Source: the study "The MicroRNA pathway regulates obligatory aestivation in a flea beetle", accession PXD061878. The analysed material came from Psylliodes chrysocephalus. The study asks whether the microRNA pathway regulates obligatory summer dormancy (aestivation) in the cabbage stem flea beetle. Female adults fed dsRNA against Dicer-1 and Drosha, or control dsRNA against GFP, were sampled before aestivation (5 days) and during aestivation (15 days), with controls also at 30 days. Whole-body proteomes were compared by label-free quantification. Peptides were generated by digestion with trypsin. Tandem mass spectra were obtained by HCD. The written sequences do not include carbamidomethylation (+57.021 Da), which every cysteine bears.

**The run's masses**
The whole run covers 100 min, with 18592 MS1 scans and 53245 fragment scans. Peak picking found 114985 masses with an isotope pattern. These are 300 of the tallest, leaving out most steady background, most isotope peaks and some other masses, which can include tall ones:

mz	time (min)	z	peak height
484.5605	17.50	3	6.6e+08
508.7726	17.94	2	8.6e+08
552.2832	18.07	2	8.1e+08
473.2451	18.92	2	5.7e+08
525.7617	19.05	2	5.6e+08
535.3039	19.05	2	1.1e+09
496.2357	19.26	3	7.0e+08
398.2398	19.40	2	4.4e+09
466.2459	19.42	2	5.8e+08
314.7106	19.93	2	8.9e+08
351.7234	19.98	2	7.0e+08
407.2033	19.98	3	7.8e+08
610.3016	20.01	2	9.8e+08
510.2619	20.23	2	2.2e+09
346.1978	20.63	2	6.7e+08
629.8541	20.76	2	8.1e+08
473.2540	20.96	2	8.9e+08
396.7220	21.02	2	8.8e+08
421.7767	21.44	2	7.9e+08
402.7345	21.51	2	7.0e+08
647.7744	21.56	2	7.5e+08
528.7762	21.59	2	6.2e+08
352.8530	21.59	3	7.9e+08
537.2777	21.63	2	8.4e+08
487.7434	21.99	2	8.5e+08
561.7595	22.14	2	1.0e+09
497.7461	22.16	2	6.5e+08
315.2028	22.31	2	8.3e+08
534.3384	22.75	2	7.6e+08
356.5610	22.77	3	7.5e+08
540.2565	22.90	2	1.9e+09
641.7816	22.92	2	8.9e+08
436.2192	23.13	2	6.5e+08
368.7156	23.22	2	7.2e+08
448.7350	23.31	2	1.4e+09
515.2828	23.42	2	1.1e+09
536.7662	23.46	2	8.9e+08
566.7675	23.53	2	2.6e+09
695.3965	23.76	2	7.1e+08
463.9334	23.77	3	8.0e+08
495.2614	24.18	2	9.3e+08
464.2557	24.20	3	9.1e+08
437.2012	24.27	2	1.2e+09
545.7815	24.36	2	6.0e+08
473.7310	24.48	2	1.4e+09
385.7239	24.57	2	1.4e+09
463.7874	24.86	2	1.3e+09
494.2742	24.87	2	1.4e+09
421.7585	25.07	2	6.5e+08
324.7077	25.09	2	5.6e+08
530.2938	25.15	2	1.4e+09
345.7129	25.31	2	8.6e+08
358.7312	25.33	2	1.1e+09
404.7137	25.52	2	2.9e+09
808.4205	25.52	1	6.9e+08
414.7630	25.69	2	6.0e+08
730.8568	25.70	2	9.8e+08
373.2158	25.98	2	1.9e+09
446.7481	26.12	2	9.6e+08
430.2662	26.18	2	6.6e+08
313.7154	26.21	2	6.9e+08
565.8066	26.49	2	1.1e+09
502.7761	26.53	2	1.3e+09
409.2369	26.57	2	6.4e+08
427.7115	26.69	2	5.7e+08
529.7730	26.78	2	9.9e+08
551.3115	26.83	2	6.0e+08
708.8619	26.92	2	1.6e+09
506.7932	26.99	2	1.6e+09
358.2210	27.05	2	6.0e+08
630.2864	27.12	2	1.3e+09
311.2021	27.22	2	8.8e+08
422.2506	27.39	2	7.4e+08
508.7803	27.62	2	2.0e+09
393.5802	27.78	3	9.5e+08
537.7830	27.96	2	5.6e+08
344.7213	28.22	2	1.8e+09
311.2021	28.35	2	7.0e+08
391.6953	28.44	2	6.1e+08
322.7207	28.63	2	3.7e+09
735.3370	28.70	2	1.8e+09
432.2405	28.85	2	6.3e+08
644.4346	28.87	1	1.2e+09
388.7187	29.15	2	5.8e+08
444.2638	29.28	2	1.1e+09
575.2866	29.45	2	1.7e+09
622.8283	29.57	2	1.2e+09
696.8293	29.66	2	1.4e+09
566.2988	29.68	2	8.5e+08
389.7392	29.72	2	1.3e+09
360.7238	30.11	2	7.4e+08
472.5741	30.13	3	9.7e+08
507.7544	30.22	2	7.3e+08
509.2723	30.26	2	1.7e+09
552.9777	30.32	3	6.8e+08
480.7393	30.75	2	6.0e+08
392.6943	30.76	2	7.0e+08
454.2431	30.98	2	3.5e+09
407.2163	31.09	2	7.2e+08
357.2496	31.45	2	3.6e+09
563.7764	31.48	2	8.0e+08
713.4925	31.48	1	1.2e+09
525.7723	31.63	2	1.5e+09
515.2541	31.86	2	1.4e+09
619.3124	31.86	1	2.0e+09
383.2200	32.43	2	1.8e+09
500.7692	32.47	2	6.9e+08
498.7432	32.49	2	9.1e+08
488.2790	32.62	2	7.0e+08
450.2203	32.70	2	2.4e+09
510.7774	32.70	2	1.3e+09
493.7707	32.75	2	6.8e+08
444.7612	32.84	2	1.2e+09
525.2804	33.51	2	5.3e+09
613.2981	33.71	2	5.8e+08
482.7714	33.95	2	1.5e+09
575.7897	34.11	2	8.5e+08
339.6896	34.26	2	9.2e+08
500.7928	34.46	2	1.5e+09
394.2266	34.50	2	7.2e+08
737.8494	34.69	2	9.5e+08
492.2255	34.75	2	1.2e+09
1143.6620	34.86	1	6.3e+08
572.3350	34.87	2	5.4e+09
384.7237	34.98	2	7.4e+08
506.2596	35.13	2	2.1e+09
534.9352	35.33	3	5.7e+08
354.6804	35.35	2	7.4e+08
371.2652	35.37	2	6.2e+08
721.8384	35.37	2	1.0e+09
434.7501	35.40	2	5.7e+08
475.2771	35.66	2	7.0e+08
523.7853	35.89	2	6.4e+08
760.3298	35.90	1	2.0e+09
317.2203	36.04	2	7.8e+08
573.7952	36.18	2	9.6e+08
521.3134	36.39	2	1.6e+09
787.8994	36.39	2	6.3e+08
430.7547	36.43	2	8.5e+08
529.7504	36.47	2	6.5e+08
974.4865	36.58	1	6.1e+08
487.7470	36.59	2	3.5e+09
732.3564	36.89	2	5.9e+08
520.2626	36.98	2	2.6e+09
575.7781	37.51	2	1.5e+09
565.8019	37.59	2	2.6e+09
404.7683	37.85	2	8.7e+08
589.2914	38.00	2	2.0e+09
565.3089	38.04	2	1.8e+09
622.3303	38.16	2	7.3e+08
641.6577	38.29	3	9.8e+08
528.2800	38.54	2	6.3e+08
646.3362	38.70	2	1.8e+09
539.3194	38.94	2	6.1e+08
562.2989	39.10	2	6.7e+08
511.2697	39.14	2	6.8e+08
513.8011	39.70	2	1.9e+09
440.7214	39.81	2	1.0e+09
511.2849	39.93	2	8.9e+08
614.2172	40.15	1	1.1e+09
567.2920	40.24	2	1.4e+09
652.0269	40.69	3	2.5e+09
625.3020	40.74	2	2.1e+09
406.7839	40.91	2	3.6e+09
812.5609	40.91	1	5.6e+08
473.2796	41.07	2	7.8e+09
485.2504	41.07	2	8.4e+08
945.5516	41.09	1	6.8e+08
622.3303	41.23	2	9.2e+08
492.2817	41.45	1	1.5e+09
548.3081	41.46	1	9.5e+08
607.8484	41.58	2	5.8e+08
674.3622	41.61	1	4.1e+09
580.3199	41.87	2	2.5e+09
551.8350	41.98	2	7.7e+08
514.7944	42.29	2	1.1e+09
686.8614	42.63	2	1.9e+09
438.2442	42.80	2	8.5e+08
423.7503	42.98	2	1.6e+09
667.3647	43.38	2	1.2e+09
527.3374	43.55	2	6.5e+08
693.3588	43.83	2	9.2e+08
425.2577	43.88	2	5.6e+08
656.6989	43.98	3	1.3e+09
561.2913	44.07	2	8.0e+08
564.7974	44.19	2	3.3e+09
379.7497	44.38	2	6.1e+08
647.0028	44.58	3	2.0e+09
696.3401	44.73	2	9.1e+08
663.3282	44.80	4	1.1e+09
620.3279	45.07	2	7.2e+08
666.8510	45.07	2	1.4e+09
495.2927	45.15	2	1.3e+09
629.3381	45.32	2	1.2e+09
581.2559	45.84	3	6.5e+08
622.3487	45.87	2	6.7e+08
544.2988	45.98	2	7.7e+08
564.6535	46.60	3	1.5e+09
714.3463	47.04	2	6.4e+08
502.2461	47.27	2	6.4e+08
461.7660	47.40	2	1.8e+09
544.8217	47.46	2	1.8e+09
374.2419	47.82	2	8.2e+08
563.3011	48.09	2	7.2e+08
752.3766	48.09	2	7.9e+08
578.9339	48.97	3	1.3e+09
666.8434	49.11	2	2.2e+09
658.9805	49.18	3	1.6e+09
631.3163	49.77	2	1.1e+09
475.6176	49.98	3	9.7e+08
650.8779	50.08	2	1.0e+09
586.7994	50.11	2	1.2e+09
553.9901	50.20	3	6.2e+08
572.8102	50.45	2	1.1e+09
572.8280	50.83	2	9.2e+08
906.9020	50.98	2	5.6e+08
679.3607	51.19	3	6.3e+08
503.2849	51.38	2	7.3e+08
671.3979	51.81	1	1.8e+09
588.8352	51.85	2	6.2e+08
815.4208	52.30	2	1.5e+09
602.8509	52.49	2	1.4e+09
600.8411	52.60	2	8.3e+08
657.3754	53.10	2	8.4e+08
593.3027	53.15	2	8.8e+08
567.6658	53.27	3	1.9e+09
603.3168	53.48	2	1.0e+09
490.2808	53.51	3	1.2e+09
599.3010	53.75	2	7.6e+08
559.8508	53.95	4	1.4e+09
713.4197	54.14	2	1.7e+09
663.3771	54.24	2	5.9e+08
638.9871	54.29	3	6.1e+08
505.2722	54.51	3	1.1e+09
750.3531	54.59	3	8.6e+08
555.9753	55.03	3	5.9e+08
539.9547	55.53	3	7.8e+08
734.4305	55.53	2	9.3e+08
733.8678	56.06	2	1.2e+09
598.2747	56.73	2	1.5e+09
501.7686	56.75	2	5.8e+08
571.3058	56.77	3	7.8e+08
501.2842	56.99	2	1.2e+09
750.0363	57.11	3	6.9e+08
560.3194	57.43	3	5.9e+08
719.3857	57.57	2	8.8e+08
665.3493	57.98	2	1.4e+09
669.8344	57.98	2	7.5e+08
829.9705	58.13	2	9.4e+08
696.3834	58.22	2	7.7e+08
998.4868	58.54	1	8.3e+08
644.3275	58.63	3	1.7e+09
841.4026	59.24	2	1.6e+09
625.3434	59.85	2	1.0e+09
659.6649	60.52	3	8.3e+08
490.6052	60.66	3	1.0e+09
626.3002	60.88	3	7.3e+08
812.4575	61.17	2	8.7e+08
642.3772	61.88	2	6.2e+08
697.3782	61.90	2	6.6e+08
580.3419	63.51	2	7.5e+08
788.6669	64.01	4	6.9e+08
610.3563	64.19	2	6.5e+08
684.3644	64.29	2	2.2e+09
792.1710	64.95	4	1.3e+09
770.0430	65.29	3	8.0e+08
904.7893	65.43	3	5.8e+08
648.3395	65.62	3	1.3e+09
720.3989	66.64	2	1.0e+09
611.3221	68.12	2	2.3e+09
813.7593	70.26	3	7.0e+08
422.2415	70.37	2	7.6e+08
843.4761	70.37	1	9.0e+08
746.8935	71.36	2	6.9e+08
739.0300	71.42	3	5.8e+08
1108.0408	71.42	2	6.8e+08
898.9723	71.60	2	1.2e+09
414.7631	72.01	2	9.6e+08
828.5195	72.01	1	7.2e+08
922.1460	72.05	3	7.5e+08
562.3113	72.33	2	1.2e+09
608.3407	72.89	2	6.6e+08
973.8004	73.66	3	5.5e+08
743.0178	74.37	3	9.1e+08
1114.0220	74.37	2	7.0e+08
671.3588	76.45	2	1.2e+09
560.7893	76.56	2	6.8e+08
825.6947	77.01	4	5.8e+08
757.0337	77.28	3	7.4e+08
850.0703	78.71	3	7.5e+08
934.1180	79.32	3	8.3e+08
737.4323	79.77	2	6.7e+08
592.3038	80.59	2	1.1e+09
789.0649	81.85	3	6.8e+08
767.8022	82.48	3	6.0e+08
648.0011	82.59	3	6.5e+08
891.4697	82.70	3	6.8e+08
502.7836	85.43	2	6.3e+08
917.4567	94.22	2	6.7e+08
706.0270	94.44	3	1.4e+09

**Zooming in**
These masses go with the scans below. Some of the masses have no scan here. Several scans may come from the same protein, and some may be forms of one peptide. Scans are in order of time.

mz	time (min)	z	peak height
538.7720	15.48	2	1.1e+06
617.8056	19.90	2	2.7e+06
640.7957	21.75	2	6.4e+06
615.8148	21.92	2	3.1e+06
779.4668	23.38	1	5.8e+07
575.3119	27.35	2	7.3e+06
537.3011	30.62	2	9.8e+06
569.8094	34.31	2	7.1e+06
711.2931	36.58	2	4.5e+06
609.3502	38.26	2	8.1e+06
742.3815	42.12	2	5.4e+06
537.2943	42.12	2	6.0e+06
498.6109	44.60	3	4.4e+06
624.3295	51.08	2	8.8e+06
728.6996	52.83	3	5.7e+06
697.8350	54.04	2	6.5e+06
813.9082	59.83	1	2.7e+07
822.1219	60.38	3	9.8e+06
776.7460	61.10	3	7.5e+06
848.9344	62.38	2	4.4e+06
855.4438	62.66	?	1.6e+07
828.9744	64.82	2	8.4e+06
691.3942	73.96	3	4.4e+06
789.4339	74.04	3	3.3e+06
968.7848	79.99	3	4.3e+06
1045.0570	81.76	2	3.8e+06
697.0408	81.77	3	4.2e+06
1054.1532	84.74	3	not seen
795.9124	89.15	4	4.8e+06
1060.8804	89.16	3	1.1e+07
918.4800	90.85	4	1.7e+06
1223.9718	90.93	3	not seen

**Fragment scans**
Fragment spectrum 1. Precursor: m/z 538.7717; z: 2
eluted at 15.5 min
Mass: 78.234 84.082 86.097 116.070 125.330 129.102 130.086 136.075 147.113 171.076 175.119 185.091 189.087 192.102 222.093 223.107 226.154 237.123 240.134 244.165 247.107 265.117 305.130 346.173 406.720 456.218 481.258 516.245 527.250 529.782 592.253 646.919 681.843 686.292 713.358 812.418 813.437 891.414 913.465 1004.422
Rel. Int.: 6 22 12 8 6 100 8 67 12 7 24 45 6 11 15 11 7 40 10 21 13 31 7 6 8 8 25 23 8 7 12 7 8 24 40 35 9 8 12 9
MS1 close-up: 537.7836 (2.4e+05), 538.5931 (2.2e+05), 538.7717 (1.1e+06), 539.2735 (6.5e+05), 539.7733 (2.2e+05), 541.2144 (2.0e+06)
Candidate: YTVSVAHGDK (prob. 0.95)
From: Lethal giant larvae homologue 2 domain-containing protein (PSYICH_LOCUS2195, A0A9P0CJZ5)
Peak annotations: 147.11 (y1) | 456.22 (y4) | 527.25 (y5) | 713.36 (y7) | 812.42 (y8) | 406.72 (y8^2+) | 913.47 (y9) | 265.12 (b2) | 129.10 (y1-H2O) | 130.09 (y1-NH3) | 247.11 (b2-H2O) | 346.17 (b3-H2O) | 237.12 (a2) | 84.08 (imm K-NH3) | 136.08 (imm Y)

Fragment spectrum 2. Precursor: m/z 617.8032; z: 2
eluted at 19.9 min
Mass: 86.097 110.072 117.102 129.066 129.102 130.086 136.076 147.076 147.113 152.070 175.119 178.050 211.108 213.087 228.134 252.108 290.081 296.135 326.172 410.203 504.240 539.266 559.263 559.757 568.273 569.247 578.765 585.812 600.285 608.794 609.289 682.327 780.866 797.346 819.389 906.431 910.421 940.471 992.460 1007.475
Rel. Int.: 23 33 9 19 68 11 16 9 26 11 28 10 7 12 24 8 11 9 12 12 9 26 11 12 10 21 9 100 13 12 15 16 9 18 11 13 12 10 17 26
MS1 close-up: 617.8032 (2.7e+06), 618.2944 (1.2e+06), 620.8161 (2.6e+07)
Candidate: VQTSHLFSCR (prob. 0.99)
From: Lethal giant larvae homologue 2 domain-containing protein (PSYICH_LOCUS2195, A0A9P0CJZ5)
Peak annotations: 175.12 (y1) | 569.25 (y4) | 682.33 (y5) | 819.39 (y6) | 410.20 (y6^2+) | 906.43 (y7) | 1007.48 (y8) | 504.24 (y8^2+) | 568.27 (y9^2+) | 228.13 (b2) | 559.26 (y9-H2O^2+) | 559.76 (y9-NH3^2+) | 211.11 (b2-NH3) | 608.79 (precursor-H2O^2+) | 609.29 (precursor-NH3^2+) | 86.10 (imm L/I) | 110.07 (imm H)

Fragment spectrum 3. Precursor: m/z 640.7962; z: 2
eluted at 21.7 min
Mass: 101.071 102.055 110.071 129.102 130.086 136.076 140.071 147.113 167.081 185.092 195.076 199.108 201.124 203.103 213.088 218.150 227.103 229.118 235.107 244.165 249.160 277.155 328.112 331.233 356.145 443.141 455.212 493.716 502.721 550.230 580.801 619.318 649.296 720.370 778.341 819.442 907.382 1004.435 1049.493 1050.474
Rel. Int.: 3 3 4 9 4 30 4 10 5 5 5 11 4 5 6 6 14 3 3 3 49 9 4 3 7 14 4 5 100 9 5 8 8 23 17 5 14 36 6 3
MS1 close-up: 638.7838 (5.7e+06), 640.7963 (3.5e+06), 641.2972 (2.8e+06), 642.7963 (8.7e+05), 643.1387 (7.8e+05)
Candidate: ETDDVTCQLAK at M+1 (prob. 0.99)
From: Lethal giant larvae homologue 2 domain-containing protein (PSYICH_LOCUS2195, A0A9P0CJZ5)
Peak annotations: 147.11 (y1) | 218.15 (y2) | 331.23 (y3) | 619.32 (y5) | 720.37 (y6) | 819.44 (y7) | 1049.49 (y9) | 129.10 (y1-H2O) | 130.09 (y1-NH3) | 201.12 (y2-NH3) | 213.09 (b2-H2O) | 328.11 (b3-H2O) | 443.14 (b4-H2O) | 102.06 (a1) | 203.10 (a2) | 101.07 (imm Q)

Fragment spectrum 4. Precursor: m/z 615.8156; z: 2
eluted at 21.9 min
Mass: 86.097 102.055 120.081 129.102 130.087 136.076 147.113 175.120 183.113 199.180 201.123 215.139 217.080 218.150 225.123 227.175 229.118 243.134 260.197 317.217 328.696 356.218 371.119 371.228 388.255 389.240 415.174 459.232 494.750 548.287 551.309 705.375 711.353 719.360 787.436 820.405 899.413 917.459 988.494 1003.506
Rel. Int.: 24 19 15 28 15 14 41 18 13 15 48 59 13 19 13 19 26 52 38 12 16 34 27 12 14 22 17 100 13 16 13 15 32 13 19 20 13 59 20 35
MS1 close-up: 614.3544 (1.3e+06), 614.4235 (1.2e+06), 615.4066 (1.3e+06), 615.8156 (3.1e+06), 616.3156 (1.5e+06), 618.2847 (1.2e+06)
Candidate: ELAPTDSEIQK (prob. 0.95)
From: peptidylprolyl isomerase (PSYICH_LOCUS11011, A0A9P0CYU1)
Peak annotations: 147.11 (y1) | 388.26 (y3) | 719.36 (y6) | 820.41 (y7) | 917.46 (y8) | 459.23 (y8^2+) | 988.49 (y9) | 494.75 (y9^2+) | 243.13 (b2) | 129.10 (y1-H2O) | 130.09 (y1-NH3) | 371.23 (y3-NH3) | 225.12 (b2-H2O) | 102.06 (a1) | 215.14 (a2) | 217.08 (internal TD) | 86.10 (imm L/I)

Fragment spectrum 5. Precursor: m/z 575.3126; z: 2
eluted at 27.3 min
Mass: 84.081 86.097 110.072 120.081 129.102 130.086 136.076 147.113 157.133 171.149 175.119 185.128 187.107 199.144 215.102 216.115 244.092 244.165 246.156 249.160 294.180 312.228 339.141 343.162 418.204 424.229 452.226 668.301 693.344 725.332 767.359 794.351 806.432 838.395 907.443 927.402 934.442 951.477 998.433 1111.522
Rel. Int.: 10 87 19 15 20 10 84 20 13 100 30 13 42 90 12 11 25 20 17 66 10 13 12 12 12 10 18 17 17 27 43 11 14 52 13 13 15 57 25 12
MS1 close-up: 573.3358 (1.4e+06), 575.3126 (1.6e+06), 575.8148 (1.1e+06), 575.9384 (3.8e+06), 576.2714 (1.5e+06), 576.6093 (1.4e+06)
Candidate: VVIASEEQFK (prob. 0.99)
From: Lethal giant larvae homologue 2 domain-containing protein (PSYICH_LOCUS2195, A0A9P0CJZ5)
Peak annotations: 147.11 (y1) | 294.18 (y2) | 767.36 (y6) | 838.40 (y7) | 951.48 (y8) | 199.14 (b2) | 312.23 (b3) | 129.10 (y1-H2O) | 130.09 (y1-NH3) | 934.44 (y8-NH3) | 171.15 (a2) | 157.13 (internal IA-CO) | 185.13 (internal IA) | 84.08 (imm K-NH3) | 86.10 (imm L/I) | 120.08 (imm F)
Probably mixed in: YIGSGHLACVSYAGDR, charge 3, m/z 575.94; its peaks: 175.12 (y1) | 418.20 (y4) | 668.30 (y6) | 927.40 (y8) | 998.43 (y9) | 1111.52 (y10)

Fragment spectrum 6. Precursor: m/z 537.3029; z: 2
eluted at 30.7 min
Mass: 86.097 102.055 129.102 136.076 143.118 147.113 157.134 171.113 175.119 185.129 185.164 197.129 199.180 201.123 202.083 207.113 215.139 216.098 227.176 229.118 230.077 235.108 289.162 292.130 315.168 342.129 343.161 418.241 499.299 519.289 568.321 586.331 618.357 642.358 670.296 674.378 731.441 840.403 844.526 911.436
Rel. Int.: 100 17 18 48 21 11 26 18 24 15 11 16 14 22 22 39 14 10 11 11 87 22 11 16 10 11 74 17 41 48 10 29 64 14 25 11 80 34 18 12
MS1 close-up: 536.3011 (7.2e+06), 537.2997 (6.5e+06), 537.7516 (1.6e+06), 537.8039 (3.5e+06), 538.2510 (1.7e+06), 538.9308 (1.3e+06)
Candidate: NDILVTGVSR (prob. 0.95)
From: Sema domain-containing protein (PSYICH_LOCUS4639, A0A9P0G8B1)
Peak annotations: 175.12 (y1) | 418.24 (y4) | 519.29 (y5) | 618.36 (y6) | 731.44 (y7) | 844.53 (y8) | 230.08 (b2) | 343.16 (b3) | 202.08 (a2) | 315.17 (a3) | 199.18 (internal IL-CO) | 201.12 (internal VT) | 227.18 (internal IL) | 229.12 (internal DI) | 86.10 (imm L/I)
Probably mixed in: YAGLSTCFR, charge 2, m/z 537.76; its peaks: 235.11 (b2) | 292.13 (b3) | 670.30 (y5) | 840.40 (y7) | 911.44 (y8)

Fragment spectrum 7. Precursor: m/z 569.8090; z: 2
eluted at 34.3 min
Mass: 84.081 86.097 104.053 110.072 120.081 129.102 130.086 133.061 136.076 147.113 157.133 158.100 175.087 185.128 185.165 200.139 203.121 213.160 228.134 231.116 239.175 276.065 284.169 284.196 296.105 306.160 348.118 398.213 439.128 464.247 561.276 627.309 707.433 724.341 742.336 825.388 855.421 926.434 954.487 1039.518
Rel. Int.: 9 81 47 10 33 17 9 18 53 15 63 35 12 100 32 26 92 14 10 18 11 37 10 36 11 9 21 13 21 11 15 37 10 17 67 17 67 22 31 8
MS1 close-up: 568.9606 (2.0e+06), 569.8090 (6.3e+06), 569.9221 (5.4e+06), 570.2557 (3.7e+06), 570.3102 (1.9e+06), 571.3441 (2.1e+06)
Candidate: ALVIDYTTSR (prob. 0.99)
From: Sema domain-containing protein (PSYICH_LOCUS4639, A0A9P0G8B1)
Peak annotations: 464.25 (y4) | 627.31 (y5) | 742.34 (y6) | 855.42 (y7) | 954.49 (y8) | 185.13 (b2) | 284.20 (b3) | 157.13 (a2) | 185.17 (internal LV-CO) | 213.16 (internal LV) | 86.10 (imm L/I) | 136.08 (imm Y)

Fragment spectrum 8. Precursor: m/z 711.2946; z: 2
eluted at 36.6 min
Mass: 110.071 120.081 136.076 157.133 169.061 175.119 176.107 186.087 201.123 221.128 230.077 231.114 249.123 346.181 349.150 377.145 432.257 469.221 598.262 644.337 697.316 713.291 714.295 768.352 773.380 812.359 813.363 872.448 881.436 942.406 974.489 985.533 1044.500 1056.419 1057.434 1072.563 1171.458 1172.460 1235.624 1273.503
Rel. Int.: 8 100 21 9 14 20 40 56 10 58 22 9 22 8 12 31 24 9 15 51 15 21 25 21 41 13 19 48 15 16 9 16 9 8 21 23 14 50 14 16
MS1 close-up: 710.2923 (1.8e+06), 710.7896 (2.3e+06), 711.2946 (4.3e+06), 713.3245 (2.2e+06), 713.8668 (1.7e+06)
Candidate: FTDDEVDEMYR at M+2 (prob. 0.99)
From: EF-hand domain-containing protein (PSYICH_LOCUS3255, A0A9P0CJL1)
Peak annotations: 175.12 (y1) | 469.22 (y3) | 598.26 (y4) | 713.29 (y5) | 812.36 (y6) | 1056.42 (y8) | 1171.46 (y9) | 249.12 (b2) | 231.11 (b2-H2O) | 221.13 (a2) | 120.08 (imm F) | 136.08 (imm Y) | 714.30 (y5 M+1) | 813.36 (y6 M+1) | 1172.46 (y9 M+1)

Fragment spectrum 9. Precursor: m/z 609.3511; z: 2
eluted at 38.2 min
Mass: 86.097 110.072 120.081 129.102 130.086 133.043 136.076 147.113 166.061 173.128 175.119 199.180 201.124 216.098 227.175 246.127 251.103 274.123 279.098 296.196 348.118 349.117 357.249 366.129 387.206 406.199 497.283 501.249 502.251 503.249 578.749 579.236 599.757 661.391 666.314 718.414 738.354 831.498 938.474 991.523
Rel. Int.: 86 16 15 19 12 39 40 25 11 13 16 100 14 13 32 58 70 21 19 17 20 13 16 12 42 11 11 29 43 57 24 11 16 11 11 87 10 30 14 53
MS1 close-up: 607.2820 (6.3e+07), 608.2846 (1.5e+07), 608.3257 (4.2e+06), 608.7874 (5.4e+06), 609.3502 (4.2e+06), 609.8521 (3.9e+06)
Candidate: LICIGTATGAIK (prob. 0.90)
From: Lethal giant larvae homologue 2 domain-containing protein (PSYICH_LOCUS2195, A0A9P0CJZ5)
Peak annotations: 147.11 (y1) | 661.39 (y7) | 718.41 (y8) | 831.50 (y9) | 991.52 (y10) | 227.18 (b2) | 387.21 (b3) | 129.10 (y1-H2O) | 130.09 (y1-NH3) | 199.18 (a2) | 246.13 (internal IC-CO) | 274.12 (internal IC) | 86.10 (imm L/I) | 133.04 (imm C(cam))

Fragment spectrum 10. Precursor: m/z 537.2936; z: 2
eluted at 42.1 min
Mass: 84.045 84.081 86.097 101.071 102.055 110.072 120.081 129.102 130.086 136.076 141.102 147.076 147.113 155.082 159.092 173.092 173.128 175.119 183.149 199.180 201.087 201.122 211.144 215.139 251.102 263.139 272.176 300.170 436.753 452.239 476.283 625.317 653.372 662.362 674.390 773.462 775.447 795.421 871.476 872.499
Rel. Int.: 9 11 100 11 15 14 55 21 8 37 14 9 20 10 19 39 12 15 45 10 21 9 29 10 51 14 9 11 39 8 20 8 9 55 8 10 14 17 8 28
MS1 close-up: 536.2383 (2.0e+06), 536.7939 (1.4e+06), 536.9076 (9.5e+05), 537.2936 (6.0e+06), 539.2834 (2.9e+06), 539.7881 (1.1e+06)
Candidate: AEPLWSTLR at M+1 (prob. 0.99)
From: RAVE complex protein Rav1 C-terminal domain-containing protein (PSYICH_LOCUS7139, A0A9P0CXE4)
Peak annotations: 175.12 (y1) | 476.28 (y4) | 662.36 (y5) | 775.45 (y6) | 872.50 (y7) | 436.75 (y7^2+) | 201.09 (b2) | 173.09 (a2) | 183.15 (internal PL-CO) | 211.14 (internal PL) | 215.14 (internal TL) | 272.18 (internal LW-CO) | 300.17 (internal LW) | 84.05 (imm E-H2O) | 86.10 (imm L/I) | 102.06 (imm E) | 159.09 (imm W)

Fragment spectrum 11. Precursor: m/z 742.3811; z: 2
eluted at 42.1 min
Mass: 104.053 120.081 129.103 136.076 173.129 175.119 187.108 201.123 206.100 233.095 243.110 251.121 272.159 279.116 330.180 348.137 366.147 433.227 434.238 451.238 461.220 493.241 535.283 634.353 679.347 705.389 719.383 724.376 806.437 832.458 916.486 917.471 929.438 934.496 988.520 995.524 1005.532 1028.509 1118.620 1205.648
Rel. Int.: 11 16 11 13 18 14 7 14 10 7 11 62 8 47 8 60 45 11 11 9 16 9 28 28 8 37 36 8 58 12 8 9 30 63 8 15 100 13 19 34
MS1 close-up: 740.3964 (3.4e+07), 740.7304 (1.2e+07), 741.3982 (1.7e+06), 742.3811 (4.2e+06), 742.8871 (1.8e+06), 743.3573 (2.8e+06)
Candidate: MFSIAQTAVTTGTR (prob. 0.99)
From: Sema domain-containing protein (PSYICH_LOCUS4639, A0A9P0G8B1)
Peak annotations: 175.12 (y1) | 434.24 (y4) | 535.28 (y5) | 634.35 (y6) | 705.39 (y7) | 806.44 (y8) | 934.50 (y9) | 1005.53 (y10) | 1118.62 (y11) | 1205.65 (y12) | 279.12 (b2) | 366.15 (b3) | 916.49 (y9-H2O) | 917.47 (y9-NH3) | 348.14 (b3-H2O) | 461.22 (b4-H2O) | 251.12 (a2) | 173.13 (internal SI-CO) | 201.12 (internal SI) | 272.16 (internal SIA) | 104.05 (imm M) | 120.08 (imm F)

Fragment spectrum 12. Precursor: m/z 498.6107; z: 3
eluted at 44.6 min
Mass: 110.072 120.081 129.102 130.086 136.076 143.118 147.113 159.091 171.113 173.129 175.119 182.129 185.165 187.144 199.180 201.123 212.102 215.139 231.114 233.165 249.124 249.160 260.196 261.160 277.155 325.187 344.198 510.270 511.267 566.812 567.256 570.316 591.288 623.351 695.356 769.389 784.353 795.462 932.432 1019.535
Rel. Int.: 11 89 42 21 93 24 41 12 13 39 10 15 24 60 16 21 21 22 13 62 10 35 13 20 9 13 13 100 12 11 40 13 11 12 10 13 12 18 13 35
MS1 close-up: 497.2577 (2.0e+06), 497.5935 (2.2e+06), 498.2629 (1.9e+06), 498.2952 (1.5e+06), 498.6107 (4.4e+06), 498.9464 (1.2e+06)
Candidate: IFTLPNLKPYCK (prob. 0.99)
From: Lethal giant larvae homologue 2 domain-containing protein (PSYICH_LOCUS2195, A0A9P0CJZ5)
Peak annotations: 147.11 (y1) | 567.26 (y4) | 695.36 (y5) | 1019.54 (y8) | 510.27 (y8^2+) | 566.81 (y9^2+) | 261.16 (b2) | 129.10 (y1-H2O) | 130.09 (y1-NH3) | 344.20 (b3-H2O) | 233.17 (a2) | 187.14 (internal TL-CO) | 212.10 (internal PN) | 215.14 (internal TL) | 231.11 (internal FT-H2O) | 249.12 (internal FT) | 325.19 (internal LPN) | 120.08 (imm F) | 136.08 (imm Y)

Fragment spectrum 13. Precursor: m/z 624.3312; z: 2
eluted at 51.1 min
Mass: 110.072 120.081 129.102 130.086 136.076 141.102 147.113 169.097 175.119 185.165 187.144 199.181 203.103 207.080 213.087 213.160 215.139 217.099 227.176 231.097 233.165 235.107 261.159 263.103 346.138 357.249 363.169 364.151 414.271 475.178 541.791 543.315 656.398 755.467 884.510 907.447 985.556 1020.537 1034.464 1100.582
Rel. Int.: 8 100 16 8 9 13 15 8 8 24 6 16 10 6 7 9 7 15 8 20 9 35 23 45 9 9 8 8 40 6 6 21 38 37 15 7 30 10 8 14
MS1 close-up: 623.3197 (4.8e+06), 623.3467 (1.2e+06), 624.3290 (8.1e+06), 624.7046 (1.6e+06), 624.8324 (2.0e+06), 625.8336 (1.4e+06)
Candidate: FDTEVLEGPLK (prob. 0.99)
From: Lethal giant larvae homologue 2 domain-containing protein (PSYICH_LOCUS2195, A0A9P0CJZ5)
Peak annotations: 147.11 (y1) | 357.25 (y3) | 414.27 (y4) | 543.32 (y5) | 656.40 (y6) | 755.47 (y7) | 884.51 (y8) | 985.56 (y9) | 1100.58 (y10) | 263.10 (b2) | 364.15 (b3) | 129.10 (y1-H2O) | 130.09 (y1-NH3) | 541.79 (y10-H2O^2+) | 346.14 (b3-H2O) | 475.18 (b4-H2O) | 235.11 (a2) | 185.17 (internal VL-CO) | 203.10 (internal TE-CO) | 213.09 (internal TE-H2O) | 213.16 (internal VL) | 231.10 (internal TE) | 120.08 (imm F)

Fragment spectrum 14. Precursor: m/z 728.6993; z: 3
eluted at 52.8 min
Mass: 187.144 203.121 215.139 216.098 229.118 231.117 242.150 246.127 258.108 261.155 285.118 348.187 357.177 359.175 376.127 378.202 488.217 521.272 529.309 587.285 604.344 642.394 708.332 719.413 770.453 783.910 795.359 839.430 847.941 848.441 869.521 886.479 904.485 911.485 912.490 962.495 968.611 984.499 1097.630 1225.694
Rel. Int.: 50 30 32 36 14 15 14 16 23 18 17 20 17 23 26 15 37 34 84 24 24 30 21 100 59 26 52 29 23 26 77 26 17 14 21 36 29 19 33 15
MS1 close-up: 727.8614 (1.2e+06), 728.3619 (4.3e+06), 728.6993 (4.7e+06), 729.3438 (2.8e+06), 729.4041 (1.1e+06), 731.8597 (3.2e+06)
Candidate: TNCIQSFIEKPQEFISNK at M+1 (prob. 0.90)
From: mannose-1-phosphate guanylyltransferase (PSYICH_LOCUS4686, A0A9P0CJG0)
Peak annotations: 261.16 (y2) | 348.19 (y3) | 962.50 (y8) | 783.91 (y13^2+) | 847.94 (y14^2+) | 904.49 (y15^2+) | 984.50 (y16^2+) | 216.10 (b2) | 376.13 (b3) | 839.43 (y14-NH3^2+) | 848.44 (y14^2+ M+1)

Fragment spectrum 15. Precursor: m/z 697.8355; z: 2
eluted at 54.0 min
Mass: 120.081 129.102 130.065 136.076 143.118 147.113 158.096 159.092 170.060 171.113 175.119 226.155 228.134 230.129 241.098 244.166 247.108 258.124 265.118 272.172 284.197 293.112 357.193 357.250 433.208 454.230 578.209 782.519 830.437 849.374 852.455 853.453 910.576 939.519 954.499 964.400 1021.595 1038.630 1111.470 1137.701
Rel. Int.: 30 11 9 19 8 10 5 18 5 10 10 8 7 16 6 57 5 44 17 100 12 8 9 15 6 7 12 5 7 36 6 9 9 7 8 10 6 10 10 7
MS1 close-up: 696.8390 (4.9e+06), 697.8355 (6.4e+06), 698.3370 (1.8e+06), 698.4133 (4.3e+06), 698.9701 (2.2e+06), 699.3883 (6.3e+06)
Candidate: IGIFDPYSDDPR (prob. 0.99)
From: Lethal giant larvae homologue 2 domain-containing protein (PSYICH_LOCUS2195, A0A9P0CJZ5)
Peak annotations: 175.12 (y1) | 272.17 (y2) | 849.37 (y7) | 964.40 (y8) | 1111.47 (y9) | 171.11 (b2) | 284.20 (b3) | 143.12 (a2) | 433.21 (internal GIFD) | 578.21 (internal PYSDD) | 120.08 (imm F) | 136.08 (imm Y)
Probably mixed in: WAVQQNVLVIPK, charge 2, m/z 697.91; its peaks: 147.11 (y1) | 244.17 (y2) | 258.12 (b2) | 357.19 (b3) | 357.25 (y3) | 782.52 (y7) | 910.58 (y8) | 1038.63 (y9) | 1137.70 (y10)

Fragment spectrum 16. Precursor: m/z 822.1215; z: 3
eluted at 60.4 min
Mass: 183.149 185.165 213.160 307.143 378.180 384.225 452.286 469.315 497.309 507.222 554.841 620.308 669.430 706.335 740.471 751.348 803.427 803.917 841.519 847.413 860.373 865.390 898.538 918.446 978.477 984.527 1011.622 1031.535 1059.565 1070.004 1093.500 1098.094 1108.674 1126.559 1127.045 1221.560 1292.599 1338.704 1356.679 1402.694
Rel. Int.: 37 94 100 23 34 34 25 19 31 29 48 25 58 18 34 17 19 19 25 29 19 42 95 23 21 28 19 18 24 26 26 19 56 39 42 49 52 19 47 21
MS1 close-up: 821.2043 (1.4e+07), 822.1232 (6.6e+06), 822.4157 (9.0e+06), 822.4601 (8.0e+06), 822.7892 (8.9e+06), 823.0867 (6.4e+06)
Candidate: LGVNIIYSHETEPLGTAGPIALAK (prob. 0.90)
From: mannose-1-phosphate guanylyltransferase (PSYICH_LOCUS4686, A0A9P0CJG0)
Peak annotations: 669.43 (y7) | 740.47 (y8) | 841.52 (y9) | 898.54 (y10) | 1011.62 (y11) | 1108.67 (y12) | 554.84 (y12^2+) | 984.53 (y19^2+) | 1098.09 (y21^2+) | 384.23 (b4) | 497.31 (b5) | 1356.68 (b12) | 803.43 (b15-H2O^2+) | 803.92 (b15-NH3^2+) | 469.32 (a5)

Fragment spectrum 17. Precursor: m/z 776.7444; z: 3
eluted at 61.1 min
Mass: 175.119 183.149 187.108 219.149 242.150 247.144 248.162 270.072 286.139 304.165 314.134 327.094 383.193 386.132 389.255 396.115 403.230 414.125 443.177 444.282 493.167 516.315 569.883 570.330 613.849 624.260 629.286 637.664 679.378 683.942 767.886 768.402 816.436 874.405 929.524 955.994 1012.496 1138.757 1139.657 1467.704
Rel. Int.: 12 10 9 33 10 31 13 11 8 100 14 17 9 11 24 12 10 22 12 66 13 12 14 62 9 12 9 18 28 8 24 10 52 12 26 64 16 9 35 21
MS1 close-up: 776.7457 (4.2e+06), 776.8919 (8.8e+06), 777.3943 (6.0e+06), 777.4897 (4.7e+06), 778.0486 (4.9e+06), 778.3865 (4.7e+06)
Candidate: VFGLPGVEFYGQHQNPIPVTK at M+1 (prob. 0.85) or another sequence or form (prob. 0.15)
From: Lethal giant larvae homologue 2 domain-containing protein (PSYICH_LOCUS2195, A0A9P0CJZ5)
Peak annotations: 248.16 (y2) | 444.28 (y4) | 955.99 (y17^2+) | 247.14 (b2) | 304.17 (b3) | 219.15 (a2) | 286.14 (internal GVE) | 383.19 (internal PGVE)

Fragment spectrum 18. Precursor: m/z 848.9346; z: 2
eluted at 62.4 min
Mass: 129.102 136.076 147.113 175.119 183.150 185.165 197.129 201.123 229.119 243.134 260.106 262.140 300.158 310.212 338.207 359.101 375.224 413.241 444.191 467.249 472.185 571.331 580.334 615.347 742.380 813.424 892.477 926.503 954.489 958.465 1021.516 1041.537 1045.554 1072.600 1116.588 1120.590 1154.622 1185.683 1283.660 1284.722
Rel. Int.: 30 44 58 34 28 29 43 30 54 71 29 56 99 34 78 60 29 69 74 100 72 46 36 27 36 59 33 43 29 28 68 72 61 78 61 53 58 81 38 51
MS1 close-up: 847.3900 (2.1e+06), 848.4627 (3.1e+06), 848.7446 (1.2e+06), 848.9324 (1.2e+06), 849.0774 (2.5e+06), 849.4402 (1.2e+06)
Candidate: IGGNAEIDIAYQYLR at M+1 (prob. 0.60) or IGGN(+0.98)AEIDIAYQYLR (prob. 0.25)
A deamidated peptide is hard to tell from a heavier isotope of the unmodified one.
From: Tryptophan--tRNA ligase, cytoplasmic (PSYICH_LOCUS2402, A0A9P0CM28)
Peak annotations (best match): 175.12 (y1) | 742.38 (y5) | 813.42 (y6) | 926.50 (y7) | 1041.54 (y8) | 1154.62 (y9) | 1283.66 (y10) | 954.49 (b10) | 136.08 (imm Y)

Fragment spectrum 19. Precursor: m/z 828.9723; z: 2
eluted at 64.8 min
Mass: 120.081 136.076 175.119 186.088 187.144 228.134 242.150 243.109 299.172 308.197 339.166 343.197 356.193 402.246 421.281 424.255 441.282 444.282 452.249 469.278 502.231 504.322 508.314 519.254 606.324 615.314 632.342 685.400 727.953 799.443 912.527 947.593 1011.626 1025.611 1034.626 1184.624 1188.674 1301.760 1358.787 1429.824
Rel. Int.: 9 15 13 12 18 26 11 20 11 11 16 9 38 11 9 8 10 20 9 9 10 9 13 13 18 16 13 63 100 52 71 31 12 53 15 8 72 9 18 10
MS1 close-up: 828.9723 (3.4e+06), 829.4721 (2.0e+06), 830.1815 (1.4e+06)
Candidate: INAGLYILNPSVINR (prob. 0.98)
From: mannose-1-phosphate guanylyltransferase (PSYICH_LOCUS4686, A0A9P0CJG0)
Peak annotations: 175.12 (y1) | 402.25 (y3) | 685.40 (y6) | 799.44 (y7) | 912.53 (y8) | 1025.61 (y9) | 1188.67 (y10) | 1301.76 (y11) | 1358.79 (y12) | 1429.82 (y13) | 228.13 (b2) | 299.17 (b3) | 356.19 (b4) | 469.28 (b5) | 632.34 (b6) | 339.17 (b4-NH3) | 452.25 (b5-NH3) | 615.31 (b6-NH3) | 441.28 (a5) | 186.09 (internal NA) | 242.15 (internal AGL) | 243.11 (internal NAG) | 136.08 (imm Y)

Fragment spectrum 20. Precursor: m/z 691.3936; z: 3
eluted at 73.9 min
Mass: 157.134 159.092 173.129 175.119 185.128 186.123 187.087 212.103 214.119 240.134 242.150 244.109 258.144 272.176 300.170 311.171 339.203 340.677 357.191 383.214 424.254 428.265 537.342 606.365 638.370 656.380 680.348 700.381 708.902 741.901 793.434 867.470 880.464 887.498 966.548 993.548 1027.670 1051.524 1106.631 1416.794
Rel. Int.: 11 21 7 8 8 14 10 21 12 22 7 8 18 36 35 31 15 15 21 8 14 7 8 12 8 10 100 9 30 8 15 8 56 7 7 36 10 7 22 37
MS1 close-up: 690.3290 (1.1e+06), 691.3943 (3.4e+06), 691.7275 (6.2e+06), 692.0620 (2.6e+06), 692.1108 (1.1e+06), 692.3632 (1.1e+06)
Candidate: IWGVTVPNVLLSLPAEHAR (prob. 0.99)
From: RAVE complex protein Rav1 C-terminal domain-containing protein (PSYICH_LOCUS7139, A0A9P0CXE4)
Peak annotations: 175.12 (y1) | 383.21 (y3) | 680.35 (y6) | 340.68 (y6^2+) | 793.43 (y7) | 880.46 (y8) | 993.55 (y9) | 1106.63 (y10) | 1416.79 (y13) | 708.90 (y13^2+) | 300.17 (b2) | 357.19 (b3) | 656.38 (b6) | 867.47 (b8) | 966.55 (b9) | 700.38 (y13-NH3^2+) | 638.37 (b6-H2O) | 272.18 (a2) | 186.12 (internal NV-CO) | 212.10 (internal PN) | 214.12 (internal NV) | 240.13 (internal GVT-H2O) | 244.11 (internal WG) | 258.14 (internal GVT) | 311.17 (internal VPN) | 424.25 (internal PNVL) | 537.34 (internal PNVLL) | 159.09 (imm W)

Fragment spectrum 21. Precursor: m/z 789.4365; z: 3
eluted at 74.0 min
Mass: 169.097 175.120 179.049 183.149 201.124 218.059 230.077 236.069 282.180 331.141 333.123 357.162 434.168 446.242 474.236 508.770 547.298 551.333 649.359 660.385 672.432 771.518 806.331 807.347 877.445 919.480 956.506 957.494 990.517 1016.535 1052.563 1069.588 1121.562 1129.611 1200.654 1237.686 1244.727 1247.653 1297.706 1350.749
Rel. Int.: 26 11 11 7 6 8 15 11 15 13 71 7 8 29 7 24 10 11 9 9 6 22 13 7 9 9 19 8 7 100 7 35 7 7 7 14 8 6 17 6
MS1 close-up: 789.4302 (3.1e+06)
Candidate: KIELQTADGLPALPMQISWVR (prob. 0.90)
From: RAVE complex protein Rav1 C-terminal domain-containing protein (PSYICH_LOCUS7139, A0A9P0CXE4)
Peak annotations: 175.12 (y1) | 547.30 (y4) | 660.39 (y5) | 919.48 (y7) | 1016.54 (y8) | 508.77 (y8^2+) | 1129.61 (y9) | 1200.65 (y10) | 1297.71 (y11) | 649.36 (y11^2+) | 956.51 (b9) | 1069.59 (b10) | 1237.69 (b12) | 1350.75 (b13) | 1052.56 (b10-NH3) | 169.10 (internal PA) | 201.12 (internal IS) | 282.18 (internal LPA)

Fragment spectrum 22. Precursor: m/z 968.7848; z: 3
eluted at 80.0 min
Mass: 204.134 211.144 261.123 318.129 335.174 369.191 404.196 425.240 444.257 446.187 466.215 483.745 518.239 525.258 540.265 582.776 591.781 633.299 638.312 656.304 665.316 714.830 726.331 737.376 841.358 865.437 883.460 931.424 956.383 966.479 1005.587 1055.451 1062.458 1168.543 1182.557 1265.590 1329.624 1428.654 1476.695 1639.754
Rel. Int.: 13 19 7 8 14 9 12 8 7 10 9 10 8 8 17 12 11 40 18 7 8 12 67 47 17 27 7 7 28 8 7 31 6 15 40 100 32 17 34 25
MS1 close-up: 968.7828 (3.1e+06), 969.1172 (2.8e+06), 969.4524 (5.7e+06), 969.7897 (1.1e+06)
Candidate: HGGLCLVQTTDFFYPLVDDPYMMGK (prob. 0.99)
From: Selenide, water dikinase (PSYICH_LOCUS10126, A0A9P0D3E2)
Peak annotations: 204.13 (y2) | 335.17 (y3) | 466.22 (y4) | 726.33 (y6) | 841.36 (y7) | 956.38 (y8) | 1055.45 (y9) | 1168.54 (y10) | 1265.59 (y11) | 633.30 (y11^2+) | 1428.65 (y12) | 714.83 (y12^2+) | 638.31 (b6) | 737.38 (b7) | 369.19 (b7^2+) | 865.44 (b8) | 966.48 (b9) | 483.75 (b9^2+) | 1182.56 (b11) | 591.78 (b11^2+) | 1329.62 (b12) | 665.32 (b12^2+) | 1476.70 (b13) | 1639.75 (b14) | 525.26 (b10-H2O^2+) | 582.78 (b11-H2O^2+) | 211.14 (internal PL) | 261.12 (internal YP) | 318.13 (internal TTD) | 425.24 (internal PLVD) | 446.19 (internal QTTD) | 540.27 (internal PLVDD)

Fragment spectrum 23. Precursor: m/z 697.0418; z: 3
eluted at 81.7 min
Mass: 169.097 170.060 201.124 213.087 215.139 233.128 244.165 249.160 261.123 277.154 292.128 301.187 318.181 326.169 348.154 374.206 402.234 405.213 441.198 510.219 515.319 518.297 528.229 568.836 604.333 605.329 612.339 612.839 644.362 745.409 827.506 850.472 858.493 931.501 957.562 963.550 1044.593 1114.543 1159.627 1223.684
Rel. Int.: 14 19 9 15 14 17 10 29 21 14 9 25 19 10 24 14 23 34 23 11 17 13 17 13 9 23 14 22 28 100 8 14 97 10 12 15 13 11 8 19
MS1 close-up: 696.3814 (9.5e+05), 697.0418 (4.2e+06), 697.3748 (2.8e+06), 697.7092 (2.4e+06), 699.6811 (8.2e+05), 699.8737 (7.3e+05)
Candidate: LYQLSPDLDSVITEITGPK (prob. 0.99)
From: Sema domain-containing protein (PSYICH_LOCUS4639, A0A9P0G8B1)
Peak annotations: 244.17 (y2) | 301.19 (y3) | 402.23 (y4) | 515.32 (y5) | 644.36 (y6) | 745.41 (y7) | 858.49 (y8) | 957.56 (y9) | 1044.59 (y10) | 1159.63 (y11) | 277.15 (b2) | 405.21 (b3) | 518.30 (b4) | 605.33 (b5) | 1114.54 (b10-H2O) | 249.16 (a2) | 201.12 (internal LS) | 213.09 (internal PD) | 215.14 (internal IT) | 292.13 (internal YQ) | 326.17 (internal PDL) | 441.20 (internal PDLD) | 528.23 (internal PDLDS)

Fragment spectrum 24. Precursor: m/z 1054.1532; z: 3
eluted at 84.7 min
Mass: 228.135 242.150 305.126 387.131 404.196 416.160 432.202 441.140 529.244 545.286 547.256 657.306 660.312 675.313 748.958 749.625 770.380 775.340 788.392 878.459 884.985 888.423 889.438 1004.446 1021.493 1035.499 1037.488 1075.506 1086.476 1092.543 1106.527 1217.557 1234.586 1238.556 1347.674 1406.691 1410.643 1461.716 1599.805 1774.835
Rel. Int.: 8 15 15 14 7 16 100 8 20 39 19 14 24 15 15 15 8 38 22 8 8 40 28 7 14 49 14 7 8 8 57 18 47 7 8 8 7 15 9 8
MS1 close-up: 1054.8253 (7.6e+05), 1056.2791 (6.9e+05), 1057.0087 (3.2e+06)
Candidate: SGGTMLQITGEYMN(+0.98)AGSNIQAFLDDLPCR (prob. 0.60) or SGGTMLQITGEYMNAGSNIQAFLDDLPCR at M+1 (prob. 0.25) or another sequence or form (prob. 0.15)
A deamidated peptide is hard to tell from a heavier isotope of the unmodified one.
From: Sema domain-containing protein (PSYICH_LOCUS4639, A0A9P0G8B1)
Peak annotations (best match): 432.20 (y3) | 545.29 (y4) | 660.31 (y5) | 775.34 (y6) | 888.42 (y7) | 1035.50 (y8) | 1106.53 (y9) | 1234.59 (y10) | 1347.67 (y11) | 1461.72 (y12) | 547.26 (b6) | 675.31 (b7) | 788.39 (b8) | 889.44 (b9) | 1075.51 (b11) | 1217.56 (y10-NH3) | 416.16 (b5-H2O) | 529.24 (b6-H2O) | 657.31 (b7-H2O) | 770.38 (b8-H2O) | 228.14 (internal NI) | 242.15 (internal LQ)

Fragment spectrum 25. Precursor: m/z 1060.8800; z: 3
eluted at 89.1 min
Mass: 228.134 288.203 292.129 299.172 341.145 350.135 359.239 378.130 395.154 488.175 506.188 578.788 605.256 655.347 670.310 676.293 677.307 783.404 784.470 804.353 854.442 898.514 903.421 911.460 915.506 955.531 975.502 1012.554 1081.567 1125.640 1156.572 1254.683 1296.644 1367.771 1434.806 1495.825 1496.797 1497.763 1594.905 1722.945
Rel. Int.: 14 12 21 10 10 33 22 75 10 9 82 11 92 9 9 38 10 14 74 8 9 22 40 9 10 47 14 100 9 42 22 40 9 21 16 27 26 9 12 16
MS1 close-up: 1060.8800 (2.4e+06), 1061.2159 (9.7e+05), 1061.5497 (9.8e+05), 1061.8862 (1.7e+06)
Candidate: (+42.01)-GDYQVAQVQQDALGAVQLELGGNPNTLALR (prob. 0.99)
From: Selenide, water dikinase (PSYICH_LOCUS10126, A0A9P0D3E2)
Peak annotations: 288.20 (y2) | 359.24 (y3) | 784.47 (y7) | 898.51 (y8) | 955.53 (y9) | 1012.55 (y10) | 1125.64 (y11) | 1254.68 (y12) | 1367.77 (y13) | 1495.83 (y14) | 1594.91 (y15) | 1722.95 (y17) | 378.13 (b3) | 506.19 (b4) | 605.26 (b5) | 676.29 (b6) | 804.35 (b7) | 903.42 (b8) | 488.18 (b4-H2O) | 350.14 (a3) | 228.13 (internal QV) | 292.13 (internal YQ) | 299.17 (internal QVA)

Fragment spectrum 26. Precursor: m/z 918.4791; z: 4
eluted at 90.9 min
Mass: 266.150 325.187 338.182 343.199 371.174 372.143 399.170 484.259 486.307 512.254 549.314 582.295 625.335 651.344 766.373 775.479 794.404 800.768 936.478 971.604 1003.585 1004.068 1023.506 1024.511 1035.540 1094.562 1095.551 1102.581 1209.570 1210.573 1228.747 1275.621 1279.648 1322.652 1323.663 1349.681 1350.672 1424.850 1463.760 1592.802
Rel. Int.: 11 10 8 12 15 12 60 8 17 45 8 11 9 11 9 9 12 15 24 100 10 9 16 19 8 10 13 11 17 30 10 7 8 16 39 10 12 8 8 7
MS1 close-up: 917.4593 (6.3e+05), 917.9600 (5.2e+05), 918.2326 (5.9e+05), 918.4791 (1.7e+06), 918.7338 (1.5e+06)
Candidate: LQTIGEDFCGLDVNTPLGGEQPVSAVPVLLFNIR at M+2 (prob. 0.25) or LQTIGEDFCGLDVN(+0.98)TPLGGEQPVSAVPVLLFNIR at M+1 (prob. 0.20) or LQTIGEDFCGLDVNTPLGGEQ(+0.98)PVSAVPVLLFNIR at M+1 (prob. 0.15) or another sequence or form (prob. 0.40)
A deamidated peptide is hard to tell from a heavier isotope of the unmodified one.
From: Sema domain-containing protein (PSYICH_LOCUS4639, A0A9P0G8B1), if the peptide is right
Peak annotations (best match): 549.31 (y4) | 775.48 (y6) | 971.60 (y8) | 486.31 (y8^2+) | 1228.75 (y11) | 1424.85 (y13) | 1003.59 (y19^2+) | 343.20 (b3) | 325.19 (b3-H2O)

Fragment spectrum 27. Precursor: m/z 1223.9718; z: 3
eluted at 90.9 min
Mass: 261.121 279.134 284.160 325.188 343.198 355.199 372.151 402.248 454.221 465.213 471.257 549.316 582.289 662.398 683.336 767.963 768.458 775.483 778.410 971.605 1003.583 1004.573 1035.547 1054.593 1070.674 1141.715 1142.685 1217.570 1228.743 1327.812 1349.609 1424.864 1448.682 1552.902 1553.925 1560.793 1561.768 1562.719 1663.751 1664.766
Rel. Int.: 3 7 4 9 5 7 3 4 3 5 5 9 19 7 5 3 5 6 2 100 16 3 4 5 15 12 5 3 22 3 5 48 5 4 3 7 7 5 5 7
Candidate: LQTIGEDFCGLDVNTPLGGEQPVSAVPVLLFNIR at M+1 (prob. 0.90)
From: Sema domain-containing protein (PSYICH_LOCUS4639, A0A9P0G8B1)
Peak annotations: 402.25 (y3) | 549.32 (y4) | 662.40 (y5) | 775.48 (y6) | 971.61 (y8) | 1070.67 (y9) | 1141.72 (y10) | 1228.74 (y11) | 1327.81 (y12) | 1424.86 (y13) | 1003.58 (y19^2+) | 343.20 (b3) | 1349.61 (b12) | 1448.68 (b13) | 1562.72 (b14) | 767.96 (y14-H2O^2+) | 768.46 (y14-NH3^2+) | 325.19 (b3-H2O) | 284.16 (internal PVS) | 355.20 (internal PVSA) | 372.15 (internal GGEQ) | 582.29 (internal PLGGEQ)

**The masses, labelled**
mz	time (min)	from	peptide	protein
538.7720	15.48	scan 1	YTVSVAHGDK	Lethal giant larvae homologue 2 domain-containing protein (A0A9P0CJZ5)
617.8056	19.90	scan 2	VQTSHLFSCR	Lethal giant larvae homologue 2 domain-containing protein (A0A9P0CJZ5)
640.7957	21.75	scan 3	ETDDVTCQLAK at M+1	Lethal giant larvae homologue 2 domain-containing protein (A0A9P0CJZ5)
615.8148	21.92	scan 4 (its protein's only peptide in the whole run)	ELAPTDSEIQK	peptidylprolyl isomerase (A0A9P0CYU1) (rests on one peptide)
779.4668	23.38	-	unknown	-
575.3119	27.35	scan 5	VVIASEEQFK	Lethal giant larvae homologue 2 domain-containing protein (A0A9P0CJZ5)
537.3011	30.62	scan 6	NDILVTGVSR	Sema domain-containing protein (A0A9P0G8B1)
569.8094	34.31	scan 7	ALVIDYTTSR	Sema domain-containing protein (A0A9P0G8B1)
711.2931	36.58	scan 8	FTDDEVDEMYR at M+2	EF-hand domain-containing protein (A0A9P0CJL1)
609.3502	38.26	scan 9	LICIGTATGAIK	Lethal giant larvae homologue 2 domain-containing protein (A0A9P0CJZ5)
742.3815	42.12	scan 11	MFSIAQTAVTTGTR	Sema domain-containing protein (A0A9P0G8B1)
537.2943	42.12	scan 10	AEPLWSTLR at M+1	RAVE complex protein Rav1 C-terminal domain-containing protein (A0A9P0CXE4)
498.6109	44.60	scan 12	IFTLPNLKPYCK	Lethal giant larvae homologue 2 domain-containing protein (A0A9P0CJZ5)
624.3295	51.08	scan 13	FDTEVLEGPLK	Lethal giant larvae homologue 2 domain-containing protein (A0A9P0CJZ5)
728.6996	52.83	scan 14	TNCIQSFIEKPQEFISNK at M+1	mannose-1-phosphate guanylyltransferase (A0A9P0CJG0)
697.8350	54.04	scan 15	IGIFDPYSDDPR	Lethal giant larvae homologue 2 domain-containing protein (A0A9P0CJZ5)
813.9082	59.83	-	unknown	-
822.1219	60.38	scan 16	LGVNIIYSHETEPLGTAGPIALAK	mannose-1-phosphate guanylyltransferase (A0A9P0CJG0)
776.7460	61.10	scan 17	VFGLPGVEFYGQHQNPIPVTK at M+1	Lethal giant larvae homologue 2 domain-containing protein (A0A9P0CJZ5)
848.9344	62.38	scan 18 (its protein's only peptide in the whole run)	IGGNAEIDIAYQYLR at M+1 (uncertain)	Tryptophan--tRNA ligase, cytoplasmic (A0A9P0CM28) (rests on one peptide)
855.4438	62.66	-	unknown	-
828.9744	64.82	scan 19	INAGLYILNPSVINR	mannose-1-phosphate guanylyltransferase (A0A9P0CJG0)
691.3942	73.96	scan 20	IWGVTVPNVLLSLPAEHAR	RAVE complex protein Rav1 C-terminal domain-containing protein (A0A9P0CXE4)
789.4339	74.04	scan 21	KIELQTADGLPALPMQISWVR	RAVE complex protein Rav1 C-terminal domain-containing protein (A0A9P0CXE4)
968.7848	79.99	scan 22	HGGLCLVQTTDFFYPLVDDPYMMGK	Selenide, water dikinase (A0A9P0D3E2)
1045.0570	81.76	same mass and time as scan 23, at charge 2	LYQLSPDLDSVITEITGPK	Sema domain-containing protein (A0A9P0G8B1)
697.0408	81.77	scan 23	LYQLSPDLDSVITEITGPK	Sema domain-containing protein (A0A9P0G8B1)
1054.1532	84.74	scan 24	SGGTMLQITGEYMN(+0.98)AGSNIQAFLDDLPCR (uncertain)	Sema domain-containing protein (A0A9P0G8B1)
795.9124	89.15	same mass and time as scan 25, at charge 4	(+42.01)-GDYQVAQVQQDALGAVQLELGGNPNTLALR	Selenide, water dikinase (A0A9P0D3E2)
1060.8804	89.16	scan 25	(+42.01)-GDYQVAQVQQDALGAVQLELGGNPNTLALR	Selenide, water dikinase (A0A9P0D3E2)
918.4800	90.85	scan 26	LQTIGEDFCGLDVNTPLGGEQPVSAVPVLLFNIR at M+2 (only a guess)	Sema domain-containing protein (A0A9P0G8B1), if the peptide is right
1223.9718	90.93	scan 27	LQTIGEDFCGLDVNTPLGGEQPVSAVPVLLFNIR at M+1	Sema domain-containing protein (A0A9P0G8B1)

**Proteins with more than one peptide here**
- Scans 1, 2, 3, 5, 9, 12, 13, 15 and 17: 9 peptides of Lethal giant larvae homologue 2 domain-containing protein (PSYICH_LOCUS2195, A0A9P0CJZ5). These scans cover residues 49-81, 299-308, 410-419, 497-508, 537-547, 766-776 and 821-842 of its 1074 residues.
- Scans 6, 7, 11, 23, 24 and 27: 6 peptides of Sema domain-containing protein (PSYICH_LOCUS4639, A0A9P0G8B1). These scans cover residues 59-77, 103-112, 198-211, 376-409, 671-680 and 953-981 of its 1915 residues. Scan 26 may belong here too.
- Scans 10, 20 and 21: 3 peptides of RAVE complex protein Rav1 C-terminal domain-containing protein (PSYICH_LOCUS7139, A0A9P0CXE4). These scans cover residues 1233-1253, 1626-1634 and 2951-2969 of its 3015 residues.
- Scans 14, 16 and 19: 3 peptides of mannose-1-phosphate guanylyltransferase (PSYICH_LOCUS4686, A0A9P0CJG0). These scans cover residues 75-98 and 156-188 of its 363 residues.
- Scans 22 and 25: 2 peptides of Selenide, water dikinase (PSYICH_LOCUS10126, A0A9P0D3E2). These scans cover residues 2-31 and 107-131 of its 406 residues.